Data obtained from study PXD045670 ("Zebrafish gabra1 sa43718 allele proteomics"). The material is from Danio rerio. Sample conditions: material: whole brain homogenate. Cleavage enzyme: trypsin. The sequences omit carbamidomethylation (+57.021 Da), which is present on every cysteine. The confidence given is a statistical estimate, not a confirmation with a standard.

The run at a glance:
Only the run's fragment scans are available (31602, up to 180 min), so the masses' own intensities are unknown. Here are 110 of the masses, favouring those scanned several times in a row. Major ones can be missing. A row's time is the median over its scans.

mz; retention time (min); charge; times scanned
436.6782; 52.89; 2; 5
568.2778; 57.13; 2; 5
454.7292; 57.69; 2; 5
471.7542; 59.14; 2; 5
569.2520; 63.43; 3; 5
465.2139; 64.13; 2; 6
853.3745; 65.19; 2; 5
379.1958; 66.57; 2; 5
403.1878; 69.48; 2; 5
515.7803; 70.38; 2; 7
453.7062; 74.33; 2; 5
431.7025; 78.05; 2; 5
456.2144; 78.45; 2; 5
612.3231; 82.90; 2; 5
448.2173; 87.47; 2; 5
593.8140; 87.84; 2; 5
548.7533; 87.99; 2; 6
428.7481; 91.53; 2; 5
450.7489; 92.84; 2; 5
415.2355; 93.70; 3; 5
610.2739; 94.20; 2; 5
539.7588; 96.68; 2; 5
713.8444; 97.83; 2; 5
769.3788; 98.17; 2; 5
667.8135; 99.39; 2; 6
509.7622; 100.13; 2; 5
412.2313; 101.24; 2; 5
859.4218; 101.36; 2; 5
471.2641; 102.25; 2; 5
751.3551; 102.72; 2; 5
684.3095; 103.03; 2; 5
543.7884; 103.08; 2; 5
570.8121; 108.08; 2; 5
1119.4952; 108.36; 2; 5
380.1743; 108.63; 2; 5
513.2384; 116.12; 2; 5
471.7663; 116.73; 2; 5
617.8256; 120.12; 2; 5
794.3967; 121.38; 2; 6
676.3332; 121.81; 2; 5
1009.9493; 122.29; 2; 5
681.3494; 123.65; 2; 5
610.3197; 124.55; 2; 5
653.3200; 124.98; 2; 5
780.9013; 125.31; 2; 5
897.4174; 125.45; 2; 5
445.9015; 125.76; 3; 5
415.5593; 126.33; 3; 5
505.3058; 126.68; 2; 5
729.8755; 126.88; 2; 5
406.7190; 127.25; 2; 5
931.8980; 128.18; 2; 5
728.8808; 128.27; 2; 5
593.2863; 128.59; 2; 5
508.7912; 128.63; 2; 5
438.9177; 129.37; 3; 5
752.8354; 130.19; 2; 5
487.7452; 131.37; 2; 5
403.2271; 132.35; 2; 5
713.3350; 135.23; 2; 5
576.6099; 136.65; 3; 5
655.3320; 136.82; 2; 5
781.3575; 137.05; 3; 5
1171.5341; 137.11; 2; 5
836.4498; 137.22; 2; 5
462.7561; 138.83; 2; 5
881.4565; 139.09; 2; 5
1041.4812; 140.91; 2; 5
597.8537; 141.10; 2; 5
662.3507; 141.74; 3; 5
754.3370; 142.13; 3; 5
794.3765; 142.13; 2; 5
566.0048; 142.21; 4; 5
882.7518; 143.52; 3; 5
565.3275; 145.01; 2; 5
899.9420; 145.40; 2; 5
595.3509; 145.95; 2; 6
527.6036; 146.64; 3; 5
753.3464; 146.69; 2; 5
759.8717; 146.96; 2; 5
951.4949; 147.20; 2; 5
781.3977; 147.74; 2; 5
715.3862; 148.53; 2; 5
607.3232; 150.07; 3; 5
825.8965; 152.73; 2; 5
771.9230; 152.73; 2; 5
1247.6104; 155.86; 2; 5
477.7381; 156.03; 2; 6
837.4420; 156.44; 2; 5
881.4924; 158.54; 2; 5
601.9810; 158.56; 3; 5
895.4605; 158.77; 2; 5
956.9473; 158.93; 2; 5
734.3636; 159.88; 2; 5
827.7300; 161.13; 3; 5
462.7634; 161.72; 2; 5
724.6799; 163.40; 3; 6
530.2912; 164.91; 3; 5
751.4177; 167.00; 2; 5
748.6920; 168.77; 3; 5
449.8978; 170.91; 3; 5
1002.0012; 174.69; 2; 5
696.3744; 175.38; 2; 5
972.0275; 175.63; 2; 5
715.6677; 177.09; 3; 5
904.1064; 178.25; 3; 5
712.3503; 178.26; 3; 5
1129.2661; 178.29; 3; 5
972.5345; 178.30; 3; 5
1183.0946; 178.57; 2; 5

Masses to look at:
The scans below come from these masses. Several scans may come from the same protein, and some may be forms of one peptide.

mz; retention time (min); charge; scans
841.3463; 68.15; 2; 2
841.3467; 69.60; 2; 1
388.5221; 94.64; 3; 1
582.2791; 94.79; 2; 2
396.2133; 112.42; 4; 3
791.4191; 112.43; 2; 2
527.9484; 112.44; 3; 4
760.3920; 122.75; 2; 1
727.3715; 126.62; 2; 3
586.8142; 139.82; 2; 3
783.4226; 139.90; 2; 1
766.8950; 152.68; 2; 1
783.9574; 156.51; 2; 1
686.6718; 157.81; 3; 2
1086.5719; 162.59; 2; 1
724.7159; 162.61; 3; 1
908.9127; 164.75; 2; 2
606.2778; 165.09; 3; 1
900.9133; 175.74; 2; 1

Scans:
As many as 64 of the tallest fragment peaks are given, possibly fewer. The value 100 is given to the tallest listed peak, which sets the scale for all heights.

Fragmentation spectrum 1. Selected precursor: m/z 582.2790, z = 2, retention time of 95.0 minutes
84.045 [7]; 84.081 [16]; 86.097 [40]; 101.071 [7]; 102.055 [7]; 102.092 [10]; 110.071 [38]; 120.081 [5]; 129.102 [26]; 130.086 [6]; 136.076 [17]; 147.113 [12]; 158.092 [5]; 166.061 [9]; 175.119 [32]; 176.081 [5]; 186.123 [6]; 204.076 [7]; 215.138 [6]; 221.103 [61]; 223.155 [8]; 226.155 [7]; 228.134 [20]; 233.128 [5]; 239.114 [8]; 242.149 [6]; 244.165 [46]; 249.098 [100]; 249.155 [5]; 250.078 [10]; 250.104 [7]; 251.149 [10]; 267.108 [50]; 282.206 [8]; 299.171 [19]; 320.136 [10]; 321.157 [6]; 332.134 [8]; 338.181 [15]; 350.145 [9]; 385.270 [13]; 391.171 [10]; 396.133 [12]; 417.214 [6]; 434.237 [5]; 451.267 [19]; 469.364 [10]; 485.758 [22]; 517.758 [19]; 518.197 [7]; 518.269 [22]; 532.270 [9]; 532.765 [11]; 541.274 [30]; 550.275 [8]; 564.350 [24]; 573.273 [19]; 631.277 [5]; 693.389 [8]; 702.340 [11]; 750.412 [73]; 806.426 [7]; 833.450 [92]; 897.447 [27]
Ions assigned:
84.045 → immonium E-H2O
86.097 → immonium L/I
102.055 → a1
110.071 → immonium H
136.076 → immonium Y
158.092 → y1-NH3
175.119 → y1
239.114 → a2
249.098 → b2-H2O
267.108 → b2
321.157 → y2-NH3
338.181 → y2
350.145 → b3-CH4SO
396.133 → b3-H2O
434.237 → y3-NH3
451.267 → y3
485.758 → y8-CH4SO++
517.758 → y8++
550.275 → p-CH4SO++
564.350 → y4
573.273 → p-H2O++
693.389 → y5
750.412 → y6
833.450 → y7-CH4SO
897.447 → y7
Likeliest peptide: EHM(ox)GEILYR, 0.99
From: H(+)-transporting two-sector ATPase (atp6v1aa, Q7SY46)

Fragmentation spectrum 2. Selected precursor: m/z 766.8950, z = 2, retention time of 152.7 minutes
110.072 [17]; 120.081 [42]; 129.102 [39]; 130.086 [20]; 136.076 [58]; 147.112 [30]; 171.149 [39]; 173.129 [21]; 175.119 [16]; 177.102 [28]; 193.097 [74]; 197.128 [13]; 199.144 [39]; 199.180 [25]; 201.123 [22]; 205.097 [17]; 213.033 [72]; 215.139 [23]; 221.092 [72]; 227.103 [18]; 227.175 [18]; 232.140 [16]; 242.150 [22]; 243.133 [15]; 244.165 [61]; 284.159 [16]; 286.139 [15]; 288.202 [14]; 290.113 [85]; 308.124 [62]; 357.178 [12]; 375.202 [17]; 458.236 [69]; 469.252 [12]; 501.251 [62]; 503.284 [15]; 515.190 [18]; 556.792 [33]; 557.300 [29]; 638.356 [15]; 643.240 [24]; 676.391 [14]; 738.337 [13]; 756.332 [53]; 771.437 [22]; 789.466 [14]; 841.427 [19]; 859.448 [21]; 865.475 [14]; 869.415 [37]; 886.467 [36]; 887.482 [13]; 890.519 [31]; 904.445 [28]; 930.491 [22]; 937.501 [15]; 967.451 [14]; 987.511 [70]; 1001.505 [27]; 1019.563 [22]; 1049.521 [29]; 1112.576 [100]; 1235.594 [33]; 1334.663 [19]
Ions assigned:
136.076 → immonium Y
171.149 → a2
175.119 → y1
199.144 → b2
232.140 → y2
286.139 → int VGE
458.236 → y4
557.300 → y5
771.437 → y7
886.467 → y8
1049.521 → y9
1235.594 → y11
1334.663 → y12
Likeliest peptide: VVVGEYDTLVPEGR, 0.90
From: Coagulation factor X isoform X1 (f10, A0AC58JTH6)

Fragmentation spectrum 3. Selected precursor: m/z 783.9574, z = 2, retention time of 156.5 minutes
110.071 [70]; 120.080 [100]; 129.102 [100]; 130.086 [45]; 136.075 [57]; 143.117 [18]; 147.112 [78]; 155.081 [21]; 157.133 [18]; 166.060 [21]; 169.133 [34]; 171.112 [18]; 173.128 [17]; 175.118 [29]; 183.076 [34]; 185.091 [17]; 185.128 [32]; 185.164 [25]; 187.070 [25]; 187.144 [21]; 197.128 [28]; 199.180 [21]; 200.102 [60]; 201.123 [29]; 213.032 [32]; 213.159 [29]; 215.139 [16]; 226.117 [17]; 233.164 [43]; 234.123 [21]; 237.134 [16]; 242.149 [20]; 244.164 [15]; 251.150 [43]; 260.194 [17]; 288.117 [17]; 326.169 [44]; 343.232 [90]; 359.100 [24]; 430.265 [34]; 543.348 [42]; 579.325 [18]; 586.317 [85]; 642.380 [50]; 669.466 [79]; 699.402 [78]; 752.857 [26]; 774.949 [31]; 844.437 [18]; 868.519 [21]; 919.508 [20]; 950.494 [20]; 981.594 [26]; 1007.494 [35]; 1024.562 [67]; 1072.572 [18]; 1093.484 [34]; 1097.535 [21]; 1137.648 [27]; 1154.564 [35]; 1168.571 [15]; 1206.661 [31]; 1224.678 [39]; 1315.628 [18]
Ions assigned:
129.102 → y1-H2O
130.086 → y1-NH3
147.112 → y1
242.149 → b2
343.232 → y3
430.265 → y4
774.949 → p-H2O++
1137.648 → b10
1206.661 → b11-H2O
1224.678 → b11
Likeliest peptide: LQKPPQMSKVSPVK, 0.60
From: Zinc finger protein 217 isoform X1 (znf217, A0AC58IIN5), if the peptide is right

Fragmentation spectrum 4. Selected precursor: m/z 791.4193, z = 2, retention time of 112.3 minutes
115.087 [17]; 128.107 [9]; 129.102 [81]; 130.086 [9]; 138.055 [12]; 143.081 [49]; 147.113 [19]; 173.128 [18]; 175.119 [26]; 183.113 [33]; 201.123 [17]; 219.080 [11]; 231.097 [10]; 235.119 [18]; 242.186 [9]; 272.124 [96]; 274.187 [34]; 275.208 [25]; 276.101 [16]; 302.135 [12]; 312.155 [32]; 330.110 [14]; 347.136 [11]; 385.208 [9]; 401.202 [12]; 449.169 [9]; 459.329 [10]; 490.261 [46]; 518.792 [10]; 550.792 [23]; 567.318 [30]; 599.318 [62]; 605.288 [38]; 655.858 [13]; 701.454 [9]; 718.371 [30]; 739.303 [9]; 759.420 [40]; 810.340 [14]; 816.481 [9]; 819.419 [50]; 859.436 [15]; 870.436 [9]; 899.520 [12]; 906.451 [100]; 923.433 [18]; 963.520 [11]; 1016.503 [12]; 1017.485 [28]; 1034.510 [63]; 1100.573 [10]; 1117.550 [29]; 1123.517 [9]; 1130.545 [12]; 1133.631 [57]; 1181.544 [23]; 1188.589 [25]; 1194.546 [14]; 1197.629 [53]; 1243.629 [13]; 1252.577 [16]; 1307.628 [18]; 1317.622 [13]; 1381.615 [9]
Ions assigned:
115.087 → a2
129.102 → y1-H2O
130.086 → y1-NH3
143.081 → b2
147.113 → y1
272.124 → b3
275.208 → y2
385.208 → b4
459.329 → y4
518.792 → y9-CH4SO++
550.792 → y9++
567.318 → y10-CH4SO++
599.318 → y10++
655.858 → y11++
701.454 → y6
718.371 → b13++
739.303 → int PHM(ox)DIE
759.420 → p-CH4SO++
816.481 → y7
899.520 → y8-CH4SO
963.520 → y8
1100.573 → y9
1123.517 → b10
1130.545 → b11-CH4SO
1133.631 → y10-CH4SO
1194.546 → b11
1197.629 → y10
1243.629 → b12-CH4SO
1307.628 → b12
Likeliest peptide: AAELPHM(ox)DIEALKK, 0.99
From: Large ribosomal subunit protein uL1 (rpl10a, Q6PC69)
Apparently also in the isolation window: VTEAM(ox)QSTLDSEVR [z=2] - y1 175.119, b2 201.123, y2 274.187, b4 401.202, y4 490.261, y5 605.288, y7 819.419, y8 906.451, y9 1034.510, y10 1181.544, y11 1252.577

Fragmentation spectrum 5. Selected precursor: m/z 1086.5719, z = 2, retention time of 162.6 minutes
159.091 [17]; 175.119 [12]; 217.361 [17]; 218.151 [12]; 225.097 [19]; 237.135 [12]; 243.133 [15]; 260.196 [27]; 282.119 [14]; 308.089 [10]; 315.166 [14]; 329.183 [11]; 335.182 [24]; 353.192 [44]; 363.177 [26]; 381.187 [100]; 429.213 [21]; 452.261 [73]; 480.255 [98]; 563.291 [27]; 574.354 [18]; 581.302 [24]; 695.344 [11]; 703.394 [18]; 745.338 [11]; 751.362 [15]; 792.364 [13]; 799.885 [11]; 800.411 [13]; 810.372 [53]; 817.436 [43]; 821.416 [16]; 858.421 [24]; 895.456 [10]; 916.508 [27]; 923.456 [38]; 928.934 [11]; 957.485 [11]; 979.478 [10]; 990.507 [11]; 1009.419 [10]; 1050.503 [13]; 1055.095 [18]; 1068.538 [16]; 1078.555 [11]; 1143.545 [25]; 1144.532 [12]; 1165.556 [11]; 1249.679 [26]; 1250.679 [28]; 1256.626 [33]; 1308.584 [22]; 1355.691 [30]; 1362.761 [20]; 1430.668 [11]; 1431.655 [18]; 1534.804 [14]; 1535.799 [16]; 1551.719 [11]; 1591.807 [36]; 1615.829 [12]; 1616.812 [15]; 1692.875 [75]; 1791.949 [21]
Ions assigned:
225.097 → int SH
237.135 → int HV
260.196 → y2
282.119 → int GSH
315.166 → int NSL
353.192 → a4
363.177 → b4-H2O
381.187 → b4
452.261 → a5
480.255 → b5
563.291 → b6-H2O
574.354 → y5
581.302 → b6
695.344 → b8
703.394 → y6
792.364 → b9-H2O
799.885 → b16++
800.411 → y7-NH3
810.372 → b9
817.436 → y7
895.456 → a10
916.508 → y8
923.456 → b10
1143.545 → b12
1249.679 → y11
1250.679 → y11 isotope
1256.626 → b13
1355.691 → b14
1362.761 → y12
1534.804 → y14
1535.799 → y14 isotope
1692.875 → y16
1791.949 → y17
Likeliest peptide: VGSHVTGGDIYGLVNENSLIK, 0.99
From: H(+)-transporting two-sector ATPase (atp6v1aa, Q7SY46)
Apparently also in the isolation window: IEWLEAHQDADLEEFQAK [z=2] - y2 218.151, b2 243.133, b3 429.213, y6 751.362, y9 1050.503, b11 1308.584

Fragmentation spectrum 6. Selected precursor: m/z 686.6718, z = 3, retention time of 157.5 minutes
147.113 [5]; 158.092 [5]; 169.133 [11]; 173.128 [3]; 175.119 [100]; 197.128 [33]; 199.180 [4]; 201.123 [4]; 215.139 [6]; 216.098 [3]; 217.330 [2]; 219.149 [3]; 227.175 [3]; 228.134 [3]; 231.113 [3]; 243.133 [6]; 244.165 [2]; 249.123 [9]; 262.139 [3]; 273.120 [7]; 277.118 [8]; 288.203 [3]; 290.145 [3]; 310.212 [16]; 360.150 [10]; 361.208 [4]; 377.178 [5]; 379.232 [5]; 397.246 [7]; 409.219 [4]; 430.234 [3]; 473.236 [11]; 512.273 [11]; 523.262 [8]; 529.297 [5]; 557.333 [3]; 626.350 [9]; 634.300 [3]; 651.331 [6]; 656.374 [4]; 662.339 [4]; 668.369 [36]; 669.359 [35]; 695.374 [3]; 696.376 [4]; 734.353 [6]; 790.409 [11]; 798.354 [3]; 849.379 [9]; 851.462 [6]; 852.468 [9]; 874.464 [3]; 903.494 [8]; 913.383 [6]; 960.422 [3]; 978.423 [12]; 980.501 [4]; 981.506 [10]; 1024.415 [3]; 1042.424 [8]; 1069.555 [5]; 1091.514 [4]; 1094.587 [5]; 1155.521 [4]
Ions assigned:
158.092 → y1-NH3
175.119 → y1
409.219 → y3
523.262 → y4
634.300 → y5-NH3
734.353 → y12++
790.409 → b7
798.354 → y6
849.379 → y7-CH4SO
903.494 → b8
913.383 → y7
978.423 → y8-CH4SO
1024.415 → y8-H2O
1042.424 → y8
1091.514 → y9-CH4SO
Likeliest peptide: IKADYAQLLEDM(ox)QNSFR, 0.99
From: H(+)-transporting two-sector ATPase (atp6v1aa, Q7SY46)

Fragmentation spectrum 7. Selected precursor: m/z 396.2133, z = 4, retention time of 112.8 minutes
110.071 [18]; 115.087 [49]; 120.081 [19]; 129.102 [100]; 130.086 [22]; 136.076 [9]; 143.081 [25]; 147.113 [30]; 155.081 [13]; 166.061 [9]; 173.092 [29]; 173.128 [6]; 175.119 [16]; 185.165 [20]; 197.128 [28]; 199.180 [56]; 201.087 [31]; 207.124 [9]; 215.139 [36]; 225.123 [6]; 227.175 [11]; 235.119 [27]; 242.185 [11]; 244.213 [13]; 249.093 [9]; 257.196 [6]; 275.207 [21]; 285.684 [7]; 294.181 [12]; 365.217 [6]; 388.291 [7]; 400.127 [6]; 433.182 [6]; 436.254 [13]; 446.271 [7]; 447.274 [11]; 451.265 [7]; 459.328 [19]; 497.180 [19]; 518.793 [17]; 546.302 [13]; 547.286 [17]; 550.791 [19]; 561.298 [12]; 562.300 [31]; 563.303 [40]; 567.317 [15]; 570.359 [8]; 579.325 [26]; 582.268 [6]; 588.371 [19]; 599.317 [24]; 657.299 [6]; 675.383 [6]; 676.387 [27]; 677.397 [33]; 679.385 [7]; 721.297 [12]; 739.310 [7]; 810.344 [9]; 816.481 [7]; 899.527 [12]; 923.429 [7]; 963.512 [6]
The same neutral mass as scan 4, in a different charge state. Shared peaks include scan 4's b2, y1, y2, y4, y7, y8, y9++ and y10++.
Ions assigned:
110.071 → immonium H
115.087 → a2
129.102 → y1-H2O
130.086 → y1-NH3
143.081 → b2
147.113 → y1
257.196 → y2-H2O
275.207 → y2
285.684 → y5-H2O++
388.291 → y3
400.127 → int HM(ox)D
459.328 → y4
497.180 → int PHM(ox)D
518.793 → y9-CH4SO++
550.791 → y9++
567.317 → y10-CH4SO++
570.359 → y5-H2O
588.371 → y5
599.317 → y10++
739.310 → int PHM(ox)DIE
816.481 → y7
963.512 → y8
Likeliest peptide: AAELPHM(ox)DIEALKK, 0.99
From: Large ribosomal subunit protein uL1 (rpl10a, Q6PC69)

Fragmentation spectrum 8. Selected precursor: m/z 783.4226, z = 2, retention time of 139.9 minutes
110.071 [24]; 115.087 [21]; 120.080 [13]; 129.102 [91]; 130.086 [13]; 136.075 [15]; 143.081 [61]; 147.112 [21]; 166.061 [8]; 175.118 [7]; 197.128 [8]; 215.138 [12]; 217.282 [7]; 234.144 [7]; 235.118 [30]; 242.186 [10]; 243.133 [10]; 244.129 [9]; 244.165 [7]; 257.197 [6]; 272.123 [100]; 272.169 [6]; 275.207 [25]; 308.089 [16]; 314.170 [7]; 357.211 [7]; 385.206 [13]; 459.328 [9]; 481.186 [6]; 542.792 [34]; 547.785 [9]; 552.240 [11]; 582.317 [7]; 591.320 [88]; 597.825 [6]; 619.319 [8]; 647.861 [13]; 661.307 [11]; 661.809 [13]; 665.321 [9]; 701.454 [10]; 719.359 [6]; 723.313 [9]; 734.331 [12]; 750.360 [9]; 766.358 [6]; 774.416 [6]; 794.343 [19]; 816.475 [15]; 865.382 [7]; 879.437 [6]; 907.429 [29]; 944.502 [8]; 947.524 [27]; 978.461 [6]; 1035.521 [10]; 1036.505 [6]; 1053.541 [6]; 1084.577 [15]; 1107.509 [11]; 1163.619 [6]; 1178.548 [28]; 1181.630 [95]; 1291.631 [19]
Against scan 4, the neutral mass is about 15.99 Da lighter. Recurring here: scan 4's b2, b3, b4, y1, y2, y4, y6 and y7. Moved by the same mass: scan 4's b10 to 1107.509, b11 to 1178.548, b12 to 1291.631, y8 to 947.524, y9 to 1084.577.
Ions assigned:
110.071 → immonium H
115.087 → a2
129.102 → y1-H2O
130.086 → y1-NH3
143.081 → b2
147.112 → y1
215.138 → int EL-CO
235.118 → int PH
242.186 → int LK
243.133 → int EL
244.129 → a3
257.197 → y2-H2O
272.123 → b3
275.207 → y2
314.170 → int AEL
357.211 → a4
385.206 → b4
459.328 → y4
481.186 → int PHMD
542.792 → y9++
582.317 → y10-H2O++
591.320 → y10++
619.319 → b6
647.861 → y11++
701.454 → y6
723.313 → int PHMDIE
750.360 → b7
774.416 → p-H2O++
816.475 → y7
865.382 → b8
947.524 → y8
978.461 → b9
1084.577 → y9
1107.509 → b10
1163.619 → y10-H2O
1178.548 → b11
1181.630 → y10
1291.631 → b12
Likeliest peptide: AAELPHMDIEALKK, 0.99
From: Large ribosomal subunit protein uL1 (rpl10a, Q6PC69)

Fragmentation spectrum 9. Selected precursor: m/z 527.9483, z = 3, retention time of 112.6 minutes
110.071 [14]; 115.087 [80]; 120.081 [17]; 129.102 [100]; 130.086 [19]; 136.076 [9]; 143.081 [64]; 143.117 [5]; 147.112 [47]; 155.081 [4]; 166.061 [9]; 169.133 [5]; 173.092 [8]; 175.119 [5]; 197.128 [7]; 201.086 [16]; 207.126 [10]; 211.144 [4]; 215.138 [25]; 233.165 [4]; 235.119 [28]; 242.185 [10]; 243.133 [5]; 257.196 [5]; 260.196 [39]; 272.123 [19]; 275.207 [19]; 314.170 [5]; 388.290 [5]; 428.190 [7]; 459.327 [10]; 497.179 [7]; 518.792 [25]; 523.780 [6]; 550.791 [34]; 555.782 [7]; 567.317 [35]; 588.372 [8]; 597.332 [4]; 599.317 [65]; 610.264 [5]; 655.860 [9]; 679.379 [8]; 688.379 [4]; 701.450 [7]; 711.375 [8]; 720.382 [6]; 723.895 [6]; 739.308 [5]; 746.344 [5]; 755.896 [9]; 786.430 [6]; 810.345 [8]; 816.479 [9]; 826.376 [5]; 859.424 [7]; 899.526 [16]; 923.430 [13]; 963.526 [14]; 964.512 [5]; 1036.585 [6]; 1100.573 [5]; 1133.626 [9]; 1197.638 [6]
The same neutral mass as scan 4, at another charge and at about the same time. Recurring here: that scan's y4, y6, y7, y9, y9++, y10, y10++ and y11++.
Ions assigned:
110.071 → immonium H
115.087 → a2
129.102 → y1-H2O
130.086 → y1-NH3
143.081 → b2
147.112 → y1
173.092 → int AE-CO
201.086 → int AE
207.126 → int PH-CO
211.144 → int LP
215.138 → int EL-CO
235.119 → int PH
242.185 → int LK
243.133 → int EL
257.196 → y2-H2O
272.123 → b3
275.207 → y2
314.170 → int AEL
388.290 → y3
459.327 → y4
497.179 → int PHM(ox)D
518.792 → y9-CH4SO++
550.791 → y9++
567.317 → y10-CH4SO++
588.372 → y5
599.317 → y10++
610.264 → int PHM(ox)DI
655.860 → y11++
688.379 → y12-CH4SO++
701.450 → y6
711.375 → y12-H2O++
720.382 → y12++
723.895 → y13-CH4SO++
739.308 → int PHM(ox)DIE
755.896 → y13++
816.479 → y7
1100.573 → y9
1133.626 → y10-CH4SO
1197.638 → y10
Likeliest peptide: AAELPHM(ox)DIEALKK, 0.99
From: Large ribosomal subunit protein uL1 (rpl10a, Q6PC69)

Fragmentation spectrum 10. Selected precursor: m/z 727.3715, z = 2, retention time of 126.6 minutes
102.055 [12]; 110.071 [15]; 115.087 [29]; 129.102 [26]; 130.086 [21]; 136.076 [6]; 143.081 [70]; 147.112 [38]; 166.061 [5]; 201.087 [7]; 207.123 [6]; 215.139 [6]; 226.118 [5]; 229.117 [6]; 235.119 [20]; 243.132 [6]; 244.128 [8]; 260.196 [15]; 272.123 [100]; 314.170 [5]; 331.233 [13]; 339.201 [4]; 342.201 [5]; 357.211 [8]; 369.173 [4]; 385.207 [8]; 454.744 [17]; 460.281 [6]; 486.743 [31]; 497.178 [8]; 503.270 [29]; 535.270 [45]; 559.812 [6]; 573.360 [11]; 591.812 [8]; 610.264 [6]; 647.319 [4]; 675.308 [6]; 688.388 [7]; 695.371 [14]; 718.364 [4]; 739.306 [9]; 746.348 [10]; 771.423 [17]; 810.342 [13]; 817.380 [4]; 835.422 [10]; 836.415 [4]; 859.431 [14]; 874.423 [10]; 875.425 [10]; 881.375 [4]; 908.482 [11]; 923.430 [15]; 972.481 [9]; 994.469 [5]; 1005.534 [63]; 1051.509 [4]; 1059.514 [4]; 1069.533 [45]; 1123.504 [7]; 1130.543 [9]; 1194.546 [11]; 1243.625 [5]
Relative to scan 9, this peptide measures about 128.09 Da lighter. The peaks in common include that scan's b2, b3 and y1. Shifted by that mass: scan 9's y3 to 260.196 (y2 here), y4 to 331.233 (y3 here), y6 to 573.360 (y5 here), y7 to 688.388 (y6 here), y9 to 972.481 (y8 here).
Ions assigned:
102.055 → immonium E
110.071 → immonium H
115.087 → a2
129.102 → y1-H2O
130.086 → y1-NH3
143.081 → b2
147.112 → y1
201.087 → int AE
207.123 → int PH-CO
215.139 → int EL-CO
229.117 → int DI
235.119 → int PH
243.132 → int EL
244.128 → a3
260.196 → y2
272.123 → b3
314.170 → int AEL
331.233 → y3
357.211 → a4
385.207 → b4
454.744 → y8-CH4SO++
486.743 → y8++
497.178 → int PHM(ox)D
503.270 → y9-CH4SO++
535.270 → y9++
559.812 → y10-CH4SO++
573.360 → y5
591.812 → y10++
610.264 → int PHM(ox)DI
688.388 → y6
695.371 → p-CH4SO++
718.364 → p-H2O++
739.306 → int PHM(ox)DIE
771.423 → y7-CH4SO
817.380 → b8-CH4SO
835.422 → y7
881.375 → b8
908.482 → y8-CH4SO
972.481 → y8
994.469 → b9
1005.534 → y9-CH4SO
1059.514 → b10-CH4SO
1069.533 → y9
1123.504 → b10
1130.543 → b11-CH4SO
1194.546 → b11
1243.625 → b12-CH4SO
Likeliest peptide: AAELPHM(ox)DIEALK, 0.99
From: Large ribosomal subunit protein uL1 (rpl10a, Q6PC69)

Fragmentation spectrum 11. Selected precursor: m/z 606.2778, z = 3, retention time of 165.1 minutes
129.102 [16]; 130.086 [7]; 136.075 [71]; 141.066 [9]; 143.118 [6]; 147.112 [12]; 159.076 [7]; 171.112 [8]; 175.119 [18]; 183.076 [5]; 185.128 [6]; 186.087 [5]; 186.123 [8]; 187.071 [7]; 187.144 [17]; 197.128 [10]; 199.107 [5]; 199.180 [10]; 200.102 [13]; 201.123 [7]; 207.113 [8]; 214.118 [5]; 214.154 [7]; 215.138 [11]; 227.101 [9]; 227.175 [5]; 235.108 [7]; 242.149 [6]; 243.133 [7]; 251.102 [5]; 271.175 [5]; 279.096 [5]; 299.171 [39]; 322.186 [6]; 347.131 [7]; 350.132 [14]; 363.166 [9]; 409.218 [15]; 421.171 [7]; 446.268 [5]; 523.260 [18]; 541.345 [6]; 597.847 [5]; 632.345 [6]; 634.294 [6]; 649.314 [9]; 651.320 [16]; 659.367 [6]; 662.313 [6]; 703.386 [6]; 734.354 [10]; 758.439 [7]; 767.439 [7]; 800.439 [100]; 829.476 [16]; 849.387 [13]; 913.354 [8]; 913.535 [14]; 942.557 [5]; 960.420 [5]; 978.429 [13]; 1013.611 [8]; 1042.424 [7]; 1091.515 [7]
Relative to scan 6, this peptide measures about 241.18 Da lighter. Recurring here: scan 6's y1, y3, y4 and y8. Moved by the same mass: scan 6's b8 to 662.313 (b6 here).
Ions assigned:
136.075 → immonium Y
159.076 → a2
175.119 → y1
187.071 → b2
322.186 → y2
350.132 → b3
363.166 → int YAQ
409.218 → y3
421.171 → b4
523.260 → y4
634.294 → y5-NH3
651.320 → y5
662.313 → b6
734.354 → y6-CH4SO
849.387 → y7-CH4SO
978.429 → y8-CH4SO
1042.424 → y8
1091.515 → y9-CH4SO
Likeliest peptide: ADYAQLLEDM(ox)QNSFR, 0.99
From: H(+)-transporting two-sector ATPase (atp6v1aa, Q7SY46)
Apparently also in the isolation window: LGQLPAWLGTR [z=2] - b2 171.112, b3 299.171, y4 446.268, y6 703.386, y7 800.439

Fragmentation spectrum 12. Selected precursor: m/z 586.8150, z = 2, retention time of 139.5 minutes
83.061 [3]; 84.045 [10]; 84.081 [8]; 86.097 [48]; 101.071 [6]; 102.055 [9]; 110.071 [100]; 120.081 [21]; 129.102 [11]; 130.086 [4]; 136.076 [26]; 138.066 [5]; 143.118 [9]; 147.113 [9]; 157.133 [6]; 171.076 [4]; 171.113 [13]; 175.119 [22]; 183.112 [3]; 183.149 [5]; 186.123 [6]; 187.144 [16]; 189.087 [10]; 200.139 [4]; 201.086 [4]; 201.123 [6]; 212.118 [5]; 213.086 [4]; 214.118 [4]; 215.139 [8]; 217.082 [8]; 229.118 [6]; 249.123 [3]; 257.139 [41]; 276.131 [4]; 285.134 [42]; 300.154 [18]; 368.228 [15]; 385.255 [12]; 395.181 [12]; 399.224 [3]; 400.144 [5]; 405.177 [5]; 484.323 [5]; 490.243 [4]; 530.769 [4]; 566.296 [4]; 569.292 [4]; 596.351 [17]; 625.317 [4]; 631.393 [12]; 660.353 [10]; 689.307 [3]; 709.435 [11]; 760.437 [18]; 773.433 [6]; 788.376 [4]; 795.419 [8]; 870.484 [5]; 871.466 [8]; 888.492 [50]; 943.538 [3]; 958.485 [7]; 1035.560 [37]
Ions assigned:
84.045 → immonium E-H2O
86.097 → immonium L/I
101.071 → immonium Q
102.055 → immonium E
110.071 → immonium H
120.081 → immonium F
175.119 → y1
257.139 → a2
285.134 → b2
368.228 → y3-NH3
385.255 → y3
395.181 → b3-H2O
405.177 → int FQE
484.323 → y4
631.393 → y5
689.307 → b5
760.437 → y6
788.376 → b6
870.484 → y7-H2O
871.466 → y7-NH3
888.492 → y7
1035.560 → y8
Likeliest peptide: HFQEFVPLR, 0.99
From: H(+)-transporting two-sector ATPase (atp6v1aa, Q7SY46)
Apparently also in the isolation window: VAEVLGIAPM(ox)R [z=2] - b2 171.113, b3 300.154, b4 399.224, y4 490.243, y6 660.353, y7 773.433

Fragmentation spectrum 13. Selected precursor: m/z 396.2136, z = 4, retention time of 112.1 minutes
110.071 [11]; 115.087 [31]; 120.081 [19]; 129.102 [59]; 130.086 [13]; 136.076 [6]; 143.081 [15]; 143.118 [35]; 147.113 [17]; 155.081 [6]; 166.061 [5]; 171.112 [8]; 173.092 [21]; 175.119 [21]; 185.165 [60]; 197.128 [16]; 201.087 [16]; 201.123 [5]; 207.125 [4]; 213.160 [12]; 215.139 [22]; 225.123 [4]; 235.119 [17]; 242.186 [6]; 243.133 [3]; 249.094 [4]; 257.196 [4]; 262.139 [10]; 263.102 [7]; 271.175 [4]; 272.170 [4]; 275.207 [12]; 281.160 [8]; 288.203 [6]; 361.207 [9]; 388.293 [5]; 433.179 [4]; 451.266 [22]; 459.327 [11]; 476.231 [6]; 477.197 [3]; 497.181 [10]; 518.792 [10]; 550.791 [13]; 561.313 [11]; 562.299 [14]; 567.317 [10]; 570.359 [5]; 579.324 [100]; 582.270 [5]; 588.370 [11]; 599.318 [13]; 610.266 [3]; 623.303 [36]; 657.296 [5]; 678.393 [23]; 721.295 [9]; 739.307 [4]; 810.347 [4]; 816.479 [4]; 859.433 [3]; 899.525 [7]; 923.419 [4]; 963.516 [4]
Same precursor as scan 7. Recurring here: that scan's y2, y3, y4, y5, y7, y8, y9++ and y10++.
Ions assigned:
110.071 → immonium H
115.087 → a2
129.102 → y1-H2O
130.086 → y1-NH3
143.081 → b2
147.113 → y1
257.196 → y2-H2O
275.207 → y2
388.293 → y3
459.327 → y4
518.792 → y9-CH4SO++
550.791 → y9++
567.317 → y10-CH4SO++
570.359 → y5-H2O
588.370 → y5
599.318 → y10++
816.479 → y7
963.516 → y8
Likeliest peptide: AAELPHM(ox)DIEALKK, 0.99
From: Large ribosomal subunit protein uL1 (rpl10a, Q6PC69)

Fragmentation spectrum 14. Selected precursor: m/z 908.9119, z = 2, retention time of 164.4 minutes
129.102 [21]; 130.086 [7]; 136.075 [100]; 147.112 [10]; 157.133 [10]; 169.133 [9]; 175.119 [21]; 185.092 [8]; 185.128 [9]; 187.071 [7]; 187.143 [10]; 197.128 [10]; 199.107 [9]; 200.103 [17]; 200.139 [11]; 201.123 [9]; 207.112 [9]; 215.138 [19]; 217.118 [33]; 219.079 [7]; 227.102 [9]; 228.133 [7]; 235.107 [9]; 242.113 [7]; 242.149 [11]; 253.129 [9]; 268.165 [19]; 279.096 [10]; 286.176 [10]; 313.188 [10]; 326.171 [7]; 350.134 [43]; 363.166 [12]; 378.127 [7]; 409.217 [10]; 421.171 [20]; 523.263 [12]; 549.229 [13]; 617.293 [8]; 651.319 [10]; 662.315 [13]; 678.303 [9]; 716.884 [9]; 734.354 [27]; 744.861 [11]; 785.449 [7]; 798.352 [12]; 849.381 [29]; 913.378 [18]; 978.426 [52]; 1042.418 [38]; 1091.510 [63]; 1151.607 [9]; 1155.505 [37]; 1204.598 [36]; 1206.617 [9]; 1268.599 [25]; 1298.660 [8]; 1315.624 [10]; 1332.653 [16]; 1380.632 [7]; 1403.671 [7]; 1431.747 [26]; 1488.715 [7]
Same neutral mass as scan 11, in a different charge state. Shared peaks include scan 11's b3, b4, b6, y1, y3, y4, y5 and y8.
Ions assigned:
136.075 → immonium Y
175.119 → y1
187.071 → b2
313.188 → int AQL
350.134 → b3
363.166 → int YAQ
409.217 → y3
421.171 → b4
523.263 → y4
549.229 → b5
651.319 → y5
662.315 → b6
734.354 → y12++
798.352 → y6
849.381 → y7-CH4SO
913.378 → y7
978.426 → y8-CH4SO
1042.418 → y8
1091.510 → y9-CH4SO
1155.505 → y9
1204.598 → y10-CH4SO
1268.599 → y10
1332.653 → y11-CH4SO
Likeliest peptide: ADYAQLLEDM(ox)QNSFR, 0.99
From: H(+)-transporting two-sector ATPase (atp6v1aa, Q7SY46)

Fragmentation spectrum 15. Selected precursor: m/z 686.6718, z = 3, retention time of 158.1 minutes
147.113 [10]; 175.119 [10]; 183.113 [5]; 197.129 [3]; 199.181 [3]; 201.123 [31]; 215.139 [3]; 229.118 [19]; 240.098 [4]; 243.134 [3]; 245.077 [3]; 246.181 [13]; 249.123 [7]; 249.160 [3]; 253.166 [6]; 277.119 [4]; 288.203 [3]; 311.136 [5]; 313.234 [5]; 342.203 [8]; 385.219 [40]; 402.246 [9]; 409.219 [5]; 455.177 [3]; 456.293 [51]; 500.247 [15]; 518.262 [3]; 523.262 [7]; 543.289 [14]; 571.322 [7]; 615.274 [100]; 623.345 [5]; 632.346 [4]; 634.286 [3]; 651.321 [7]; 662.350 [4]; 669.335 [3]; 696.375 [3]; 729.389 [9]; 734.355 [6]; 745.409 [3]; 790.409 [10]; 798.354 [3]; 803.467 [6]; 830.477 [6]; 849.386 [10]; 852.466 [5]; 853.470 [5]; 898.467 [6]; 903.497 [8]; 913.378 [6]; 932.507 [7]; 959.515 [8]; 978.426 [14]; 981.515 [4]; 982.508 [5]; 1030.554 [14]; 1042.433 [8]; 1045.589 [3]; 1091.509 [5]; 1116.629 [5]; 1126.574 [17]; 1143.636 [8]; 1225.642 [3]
The same precursor as scan 6. Recurring here: that scan's b8, y1, y3, y4, y6, y7, y8 and y12++.
Ions assigned:
175.119 → y1
409.219 → y3
523.262 → y4
651.321 → y5
662.350 → b6
734.355 → y12++
790.409 → b7
798.354 → y6
849.386 → y7-CH4SO
903.497 → b8
913.378 → y7
978.426 → y8-CH4SO
1042.433 → y8
1091.509 → y9-CH4SO
Likeliest peptide: IKADYAQLLEDM(ox)QNSFR, 0.90
From: H(+)-transporting two-sector ATPase (atp6v1aa, Q7SY46)

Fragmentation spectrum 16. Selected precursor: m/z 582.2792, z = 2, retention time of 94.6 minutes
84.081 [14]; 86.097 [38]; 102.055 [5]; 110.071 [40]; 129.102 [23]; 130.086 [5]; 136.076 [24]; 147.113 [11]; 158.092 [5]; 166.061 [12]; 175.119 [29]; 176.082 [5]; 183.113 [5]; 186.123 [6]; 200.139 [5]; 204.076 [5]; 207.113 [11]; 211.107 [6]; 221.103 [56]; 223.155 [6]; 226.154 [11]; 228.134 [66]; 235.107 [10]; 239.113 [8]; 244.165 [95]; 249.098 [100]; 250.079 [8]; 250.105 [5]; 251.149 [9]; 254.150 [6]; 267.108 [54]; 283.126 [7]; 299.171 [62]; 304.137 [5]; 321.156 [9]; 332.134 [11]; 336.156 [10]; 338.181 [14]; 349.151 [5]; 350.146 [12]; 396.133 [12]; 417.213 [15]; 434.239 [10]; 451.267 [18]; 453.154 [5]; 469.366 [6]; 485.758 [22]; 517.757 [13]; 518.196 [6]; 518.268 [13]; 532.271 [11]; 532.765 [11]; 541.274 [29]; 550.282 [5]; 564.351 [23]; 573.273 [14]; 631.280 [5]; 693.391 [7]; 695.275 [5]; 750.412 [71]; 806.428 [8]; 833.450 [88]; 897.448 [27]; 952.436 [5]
The same precursor as scan 1 and at about the same time. Recurring here: scan 1's y1, y2, y3, y4, y5, y6, y7 and y8++.
Ions assigned:
86.097 → immonium L/I
102.055 → a1
110.071 → immonium H
136.076 → immonium Y
158.092 → y1-NH3
175.119 → y1
239.113 → a2
249.098 → b2-H2O
267.108 → b2
321.156 → y2-NH3
338.181 → y2
350.146 → b3-CH4SO
396.133 → b3-H2O
434.239 → y3-NH3
451.267 → y3
453.154 → b4-H2O
485.758 → y8-CH4SO++
517.757 → y8++
550.282 → p-CH4SO++
564.351 → y4
573.273 → p-H2O++
693.391 → y5
695.275 → b6-H2O
750.412 → y6
833.450 → y7-CH4SO
897.448 → y7
Likeliest peptide: EHM(ox)GEILYR, 0.99
From: H(+)-transporting two-sector ATPase (atp6v1aa, Q7SY46)

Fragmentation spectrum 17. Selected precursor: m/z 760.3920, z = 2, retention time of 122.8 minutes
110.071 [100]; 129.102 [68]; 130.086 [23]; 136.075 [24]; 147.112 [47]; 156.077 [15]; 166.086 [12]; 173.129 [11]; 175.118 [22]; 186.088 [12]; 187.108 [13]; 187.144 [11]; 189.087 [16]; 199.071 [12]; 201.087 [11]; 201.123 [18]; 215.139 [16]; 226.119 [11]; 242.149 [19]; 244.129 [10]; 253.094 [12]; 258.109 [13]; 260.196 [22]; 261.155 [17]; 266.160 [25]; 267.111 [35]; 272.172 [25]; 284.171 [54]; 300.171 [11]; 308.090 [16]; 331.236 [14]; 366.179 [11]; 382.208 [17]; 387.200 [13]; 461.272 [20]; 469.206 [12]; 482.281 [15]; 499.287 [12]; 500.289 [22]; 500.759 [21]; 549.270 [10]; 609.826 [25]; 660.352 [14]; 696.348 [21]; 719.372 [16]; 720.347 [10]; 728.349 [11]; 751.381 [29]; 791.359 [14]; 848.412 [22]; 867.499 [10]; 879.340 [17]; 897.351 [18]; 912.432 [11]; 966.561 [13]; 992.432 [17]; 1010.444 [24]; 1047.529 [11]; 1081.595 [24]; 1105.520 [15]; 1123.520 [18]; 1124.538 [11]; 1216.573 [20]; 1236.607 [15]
Ions assigned:
110.071 → immonium H
129.102 → y1-H2O
130.086 → y1-NH3
147.112 → y1
201.087 → b2
266.160 → y2-H2O
284.171 → y2
609.826 → y10++
660.352 → y11++
751.381 → p-H2O++
867.499 → y7
879.340 → b8-H2O
897.351 → b8
966.561 → y8
992.432 → b9-H2O
1010.444 → b9
1081.595 → y9
1105.520 → b10-H2O
1123.520 → b10
1236.607 → b11
Likeliest peptide: EATHDVDEILIHK, 0.99
From: Coagulation factor X isoform X1 (f10, A0AC58JTH6)

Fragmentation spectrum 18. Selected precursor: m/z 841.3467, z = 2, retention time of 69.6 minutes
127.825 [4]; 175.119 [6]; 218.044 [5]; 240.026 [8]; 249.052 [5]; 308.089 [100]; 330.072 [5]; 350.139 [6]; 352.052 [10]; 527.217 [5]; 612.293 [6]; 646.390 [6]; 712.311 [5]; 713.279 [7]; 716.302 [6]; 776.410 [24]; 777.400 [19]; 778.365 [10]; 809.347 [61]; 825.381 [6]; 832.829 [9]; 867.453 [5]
Ions assigned:
175.119 → y1
350.139 → b3
832.829 → p-NH3++
Likeliest peptide: DSFTYCCSICGRR, 0.60
From: Zinc finger protein 217 isoform X1 (znf217, A0AC58IIN5), if the peptide is right

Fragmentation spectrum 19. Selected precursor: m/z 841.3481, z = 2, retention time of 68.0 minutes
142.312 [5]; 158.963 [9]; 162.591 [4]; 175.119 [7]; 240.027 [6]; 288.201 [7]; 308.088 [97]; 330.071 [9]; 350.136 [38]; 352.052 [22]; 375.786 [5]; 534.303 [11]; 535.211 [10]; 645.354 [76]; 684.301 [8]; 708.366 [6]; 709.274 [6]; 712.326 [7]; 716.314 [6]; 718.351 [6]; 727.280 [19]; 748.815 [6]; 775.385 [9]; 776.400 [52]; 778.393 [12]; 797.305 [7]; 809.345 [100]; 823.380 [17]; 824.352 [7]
Ions assigned:
175.119 → y1
350.136 → b3
Likeliest peptide: DSFTYCCSICGRR, 0.60
From: Zinc finger protein 217 isoform X1 (znf217, A0AC58IIN5), if the peptide is right

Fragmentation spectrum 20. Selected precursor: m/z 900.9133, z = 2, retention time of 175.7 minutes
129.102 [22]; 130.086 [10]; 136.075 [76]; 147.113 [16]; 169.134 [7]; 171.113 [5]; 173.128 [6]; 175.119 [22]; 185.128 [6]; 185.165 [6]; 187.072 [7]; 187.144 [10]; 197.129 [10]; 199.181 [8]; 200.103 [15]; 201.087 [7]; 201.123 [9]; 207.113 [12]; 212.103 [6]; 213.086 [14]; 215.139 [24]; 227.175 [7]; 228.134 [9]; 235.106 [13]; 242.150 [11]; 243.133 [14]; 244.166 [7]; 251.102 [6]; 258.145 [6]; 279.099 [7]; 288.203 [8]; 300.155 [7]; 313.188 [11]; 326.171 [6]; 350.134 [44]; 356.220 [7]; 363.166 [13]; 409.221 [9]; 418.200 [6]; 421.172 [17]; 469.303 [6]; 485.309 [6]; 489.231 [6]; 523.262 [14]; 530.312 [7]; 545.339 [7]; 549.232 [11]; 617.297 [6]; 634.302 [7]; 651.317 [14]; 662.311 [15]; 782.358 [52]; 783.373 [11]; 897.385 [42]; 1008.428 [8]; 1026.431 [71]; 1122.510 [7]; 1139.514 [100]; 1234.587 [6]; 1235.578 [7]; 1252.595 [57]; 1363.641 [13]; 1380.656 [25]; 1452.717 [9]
Against scan 14, this peptide measures about 16.00 Da lighter. Recurring here: scan 14's b3, b4, b5, b6, y1, y3, y4 and y5. Shifted by that mass: scan 14's y6 to 782.358, y7 to 897.385, y8 to 1026.431, y9 to 1139.514, y10 to 1252.595.
Ions assigned:
136.075 → immonium Y
175.119 → y1
187.072 → b2
199.181 → int LL-CO
200.103 → int AQ
207.113 → int YA-CO
215.139 → int LE-CO
227.175 → int LL
235.106 → int YA
242.150 → int QL
243.133 → int LE
251.102 → int DY-CO
279.099 → int DY
313.188 → int AQL
350.134 → b3
356.220 → int LLE
363.166 → int YAQ
409.221 → y3
421.172 → b4
523.262 → y4
549.232 → b5
634.302 → y5-NH3
651.317 → y5
662.311 → b6
782.358 → y6
897.385 → y7
1008.428 → y8-H2O
1026.431 → y8
1139.514 → y9
1234.587 → y10-H2O
1235.578 → y10-NH3
1252.595 → y10
1363.641 → y11-NH3
1380.656 → y11
Likeliest peptide: ADYAQLLEDMQNSFR, 0.99
From: H(+)-transporting two-sector ATPase (atp6v1aa, Q7SY46)

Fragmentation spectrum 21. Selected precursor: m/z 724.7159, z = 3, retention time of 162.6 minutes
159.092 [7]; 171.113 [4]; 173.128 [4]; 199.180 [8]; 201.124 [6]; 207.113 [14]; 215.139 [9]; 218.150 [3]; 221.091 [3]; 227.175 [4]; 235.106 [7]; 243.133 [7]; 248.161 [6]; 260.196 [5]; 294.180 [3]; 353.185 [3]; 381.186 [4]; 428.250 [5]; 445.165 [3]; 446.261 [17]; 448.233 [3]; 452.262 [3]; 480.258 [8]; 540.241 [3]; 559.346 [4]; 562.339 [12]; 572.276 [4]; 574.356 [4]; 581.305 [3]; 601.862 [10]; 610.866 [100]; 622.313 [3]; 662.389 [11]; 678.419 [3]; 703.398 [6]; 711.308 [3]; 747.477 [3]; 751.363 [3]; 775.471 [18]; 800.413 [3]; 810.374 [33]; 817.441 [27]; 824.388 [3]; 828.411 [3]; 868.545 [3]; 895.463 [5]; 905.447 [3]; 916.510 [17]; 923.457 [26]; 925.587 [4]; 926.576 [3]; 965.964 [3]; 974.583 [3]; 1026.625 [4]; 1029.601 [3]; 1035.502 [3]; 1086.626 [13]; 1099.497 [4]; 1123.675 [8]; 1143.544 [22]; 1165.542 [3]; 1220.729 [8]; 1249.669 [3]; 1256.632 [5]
Same neutral mass as scan 5, in a different charge state and at about the same time. The peaks in common include that scan's b12, b13, y2, y5, y6, y7, y8 and y11.
Ions assigned:
260.196 → y2
381.186 → b4
428.250 → int NSLI
445.165 → int NENS
452.262 → a5
480.258 → b5
572.276 → b12++
574.356 → y5
581.305 → b6
703.398 → y6
800.413 → y7-NH3
810.374 → b9
817.441 → y7
895.463 → a10
905.447 → b10-H2O
916.510 → y8
923.457 → b10
1029.601 → y9
1143.544 → b12
1249.669 → y11
1256.632 → b13
Likeliest peptide: VGSHVTGGDIYGLVNENSLIK, 0.99
From: H(+)-transporting two-sector ATPase (atp6v1aa, Q7SY46)

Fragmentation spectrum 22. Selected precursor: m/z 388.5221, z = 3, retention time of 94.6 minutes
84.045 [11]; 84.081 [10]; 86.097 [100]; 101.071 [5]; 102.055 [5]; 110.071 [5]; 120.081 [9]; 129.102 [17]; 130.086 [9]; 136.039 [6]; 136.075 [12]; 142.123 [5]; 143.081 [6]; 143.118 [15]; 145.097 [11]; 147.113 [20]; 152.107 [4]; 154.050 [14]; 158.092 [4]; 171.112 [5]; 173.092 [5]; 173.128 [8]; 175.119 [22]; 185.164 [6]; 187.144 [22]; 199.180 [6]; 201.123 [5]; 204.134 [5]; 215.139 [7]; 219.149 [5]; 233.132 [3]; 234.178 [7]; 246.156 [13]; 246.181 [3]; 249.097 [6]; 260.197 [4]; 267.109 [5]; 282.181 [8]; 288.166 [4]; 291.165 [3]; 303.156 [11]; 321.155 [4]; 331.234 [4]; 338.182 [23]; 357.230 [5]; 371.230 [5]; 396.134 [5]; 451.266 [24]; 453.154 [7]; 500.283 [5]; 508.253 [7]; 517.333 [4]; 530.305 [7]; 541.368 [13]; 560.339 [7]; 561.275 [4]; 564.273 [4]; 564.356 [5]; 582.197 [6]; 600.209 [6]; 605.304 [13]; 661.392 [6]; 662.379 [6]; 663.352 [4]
The same neutral mass as scan 16, at another charge and at about the same time. Recurring here: scan 16's b2, y1, y2 and y3.
Ions assigned:
84.045 → immonium E-H2O
86.097 → immonium L/I
102.055 → a1
110.071 → immonium H
136.075 → immonium Y
158.092 → y1-NH3
175.119 → y1
249.097 → b2-H2O
267.109 → b2
321.155 → y2-NH3
338.182 → y2
396.134 → b3-H2O
451.266 → y3
453.154 → b4-H2O
582.197 → b5-H2O
600.209 → b5
Likeliest peptide: EHM(ox)GEILYR, 0.99
From: H(+)-transporting two-sector ATPase (atp6v1aa, Q7SY46)

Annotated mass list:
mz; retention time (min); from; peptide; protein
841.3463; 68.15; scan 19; DSFTYCCSICGRR (uncertain); znf217, if the peptide is right
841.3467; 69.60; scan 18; DSFTYCCSICGRR (uncertain); znf217, if the peptide is right
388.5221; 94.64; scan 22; EHM(ox)GEILYR; atp6v1aa
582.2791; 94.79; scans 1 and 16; EHM(ox)GEILYR; atp6v1aa
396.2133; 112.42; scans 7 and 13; AAELPHM(ox)DIEALKK; rpl10a
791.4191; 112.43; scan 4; AAELPHM(ox)DIEALKK; rpl10a
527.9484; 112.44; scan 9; AAELPHM(ox)DIEALKK; rpl10a
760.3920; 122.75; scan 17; EATHDVDEILIHK; f10
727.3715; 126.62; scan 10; AAELPHM(ox)DIEALK; rpl10a
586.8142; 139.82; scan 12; HFQEFVPLR; atp6v1aa
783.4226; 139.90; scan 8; AAELPHMDIEALKK; rpl10a
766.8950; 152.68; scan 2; VVVGEYDTLVPEGR; f10
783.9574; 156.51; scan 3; LQKPPQMSKVSPVK (uncertain); znf217, if the peptide is right
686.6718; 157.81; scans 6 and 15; IKADYAQLLEDM(ox)QNSFR; atp6v1aa
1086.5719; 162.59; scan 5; VGSHVTGGDIYGLVNENSLIK; atp6v1aa
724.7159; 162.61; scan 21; VGSHVTGGDIYGLVNENSLIK; atp6v1aa
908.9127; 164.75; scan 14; ADYAQLLEDM(ox)QNSFR; atp6v1aa
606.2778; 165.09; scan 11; ADYAQLLEDM(ox)QNSFR; atp6v1aa
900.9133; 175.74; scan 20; ADYAQLLEDMQNSFR; atp6v1aa

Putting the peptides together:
- Scans 1, 5, 6, 11, 12, 14, 15, 16, 20, 21 and 22: 5 peptides of H(+)-transporting two-sector ATPase (atp6v1aa, Q7SY46). These scans cover residues 143-163, 468-476, 572-580 and 597-613 of its 617 residues.
- Scans 2 and 17: 2 peptides of Coagulation factor X isoform X1 (f10, A0AC58JTH6). These scans cover residues 296-322 of its 504 residues.
- Scans 4, 7, 8, 9, 10 and 13: 2 peptides of Large ribosomal subunit protein uL1 (rpl10a, Q6PC69). These scans cover residues 78-91 of its 216 residues.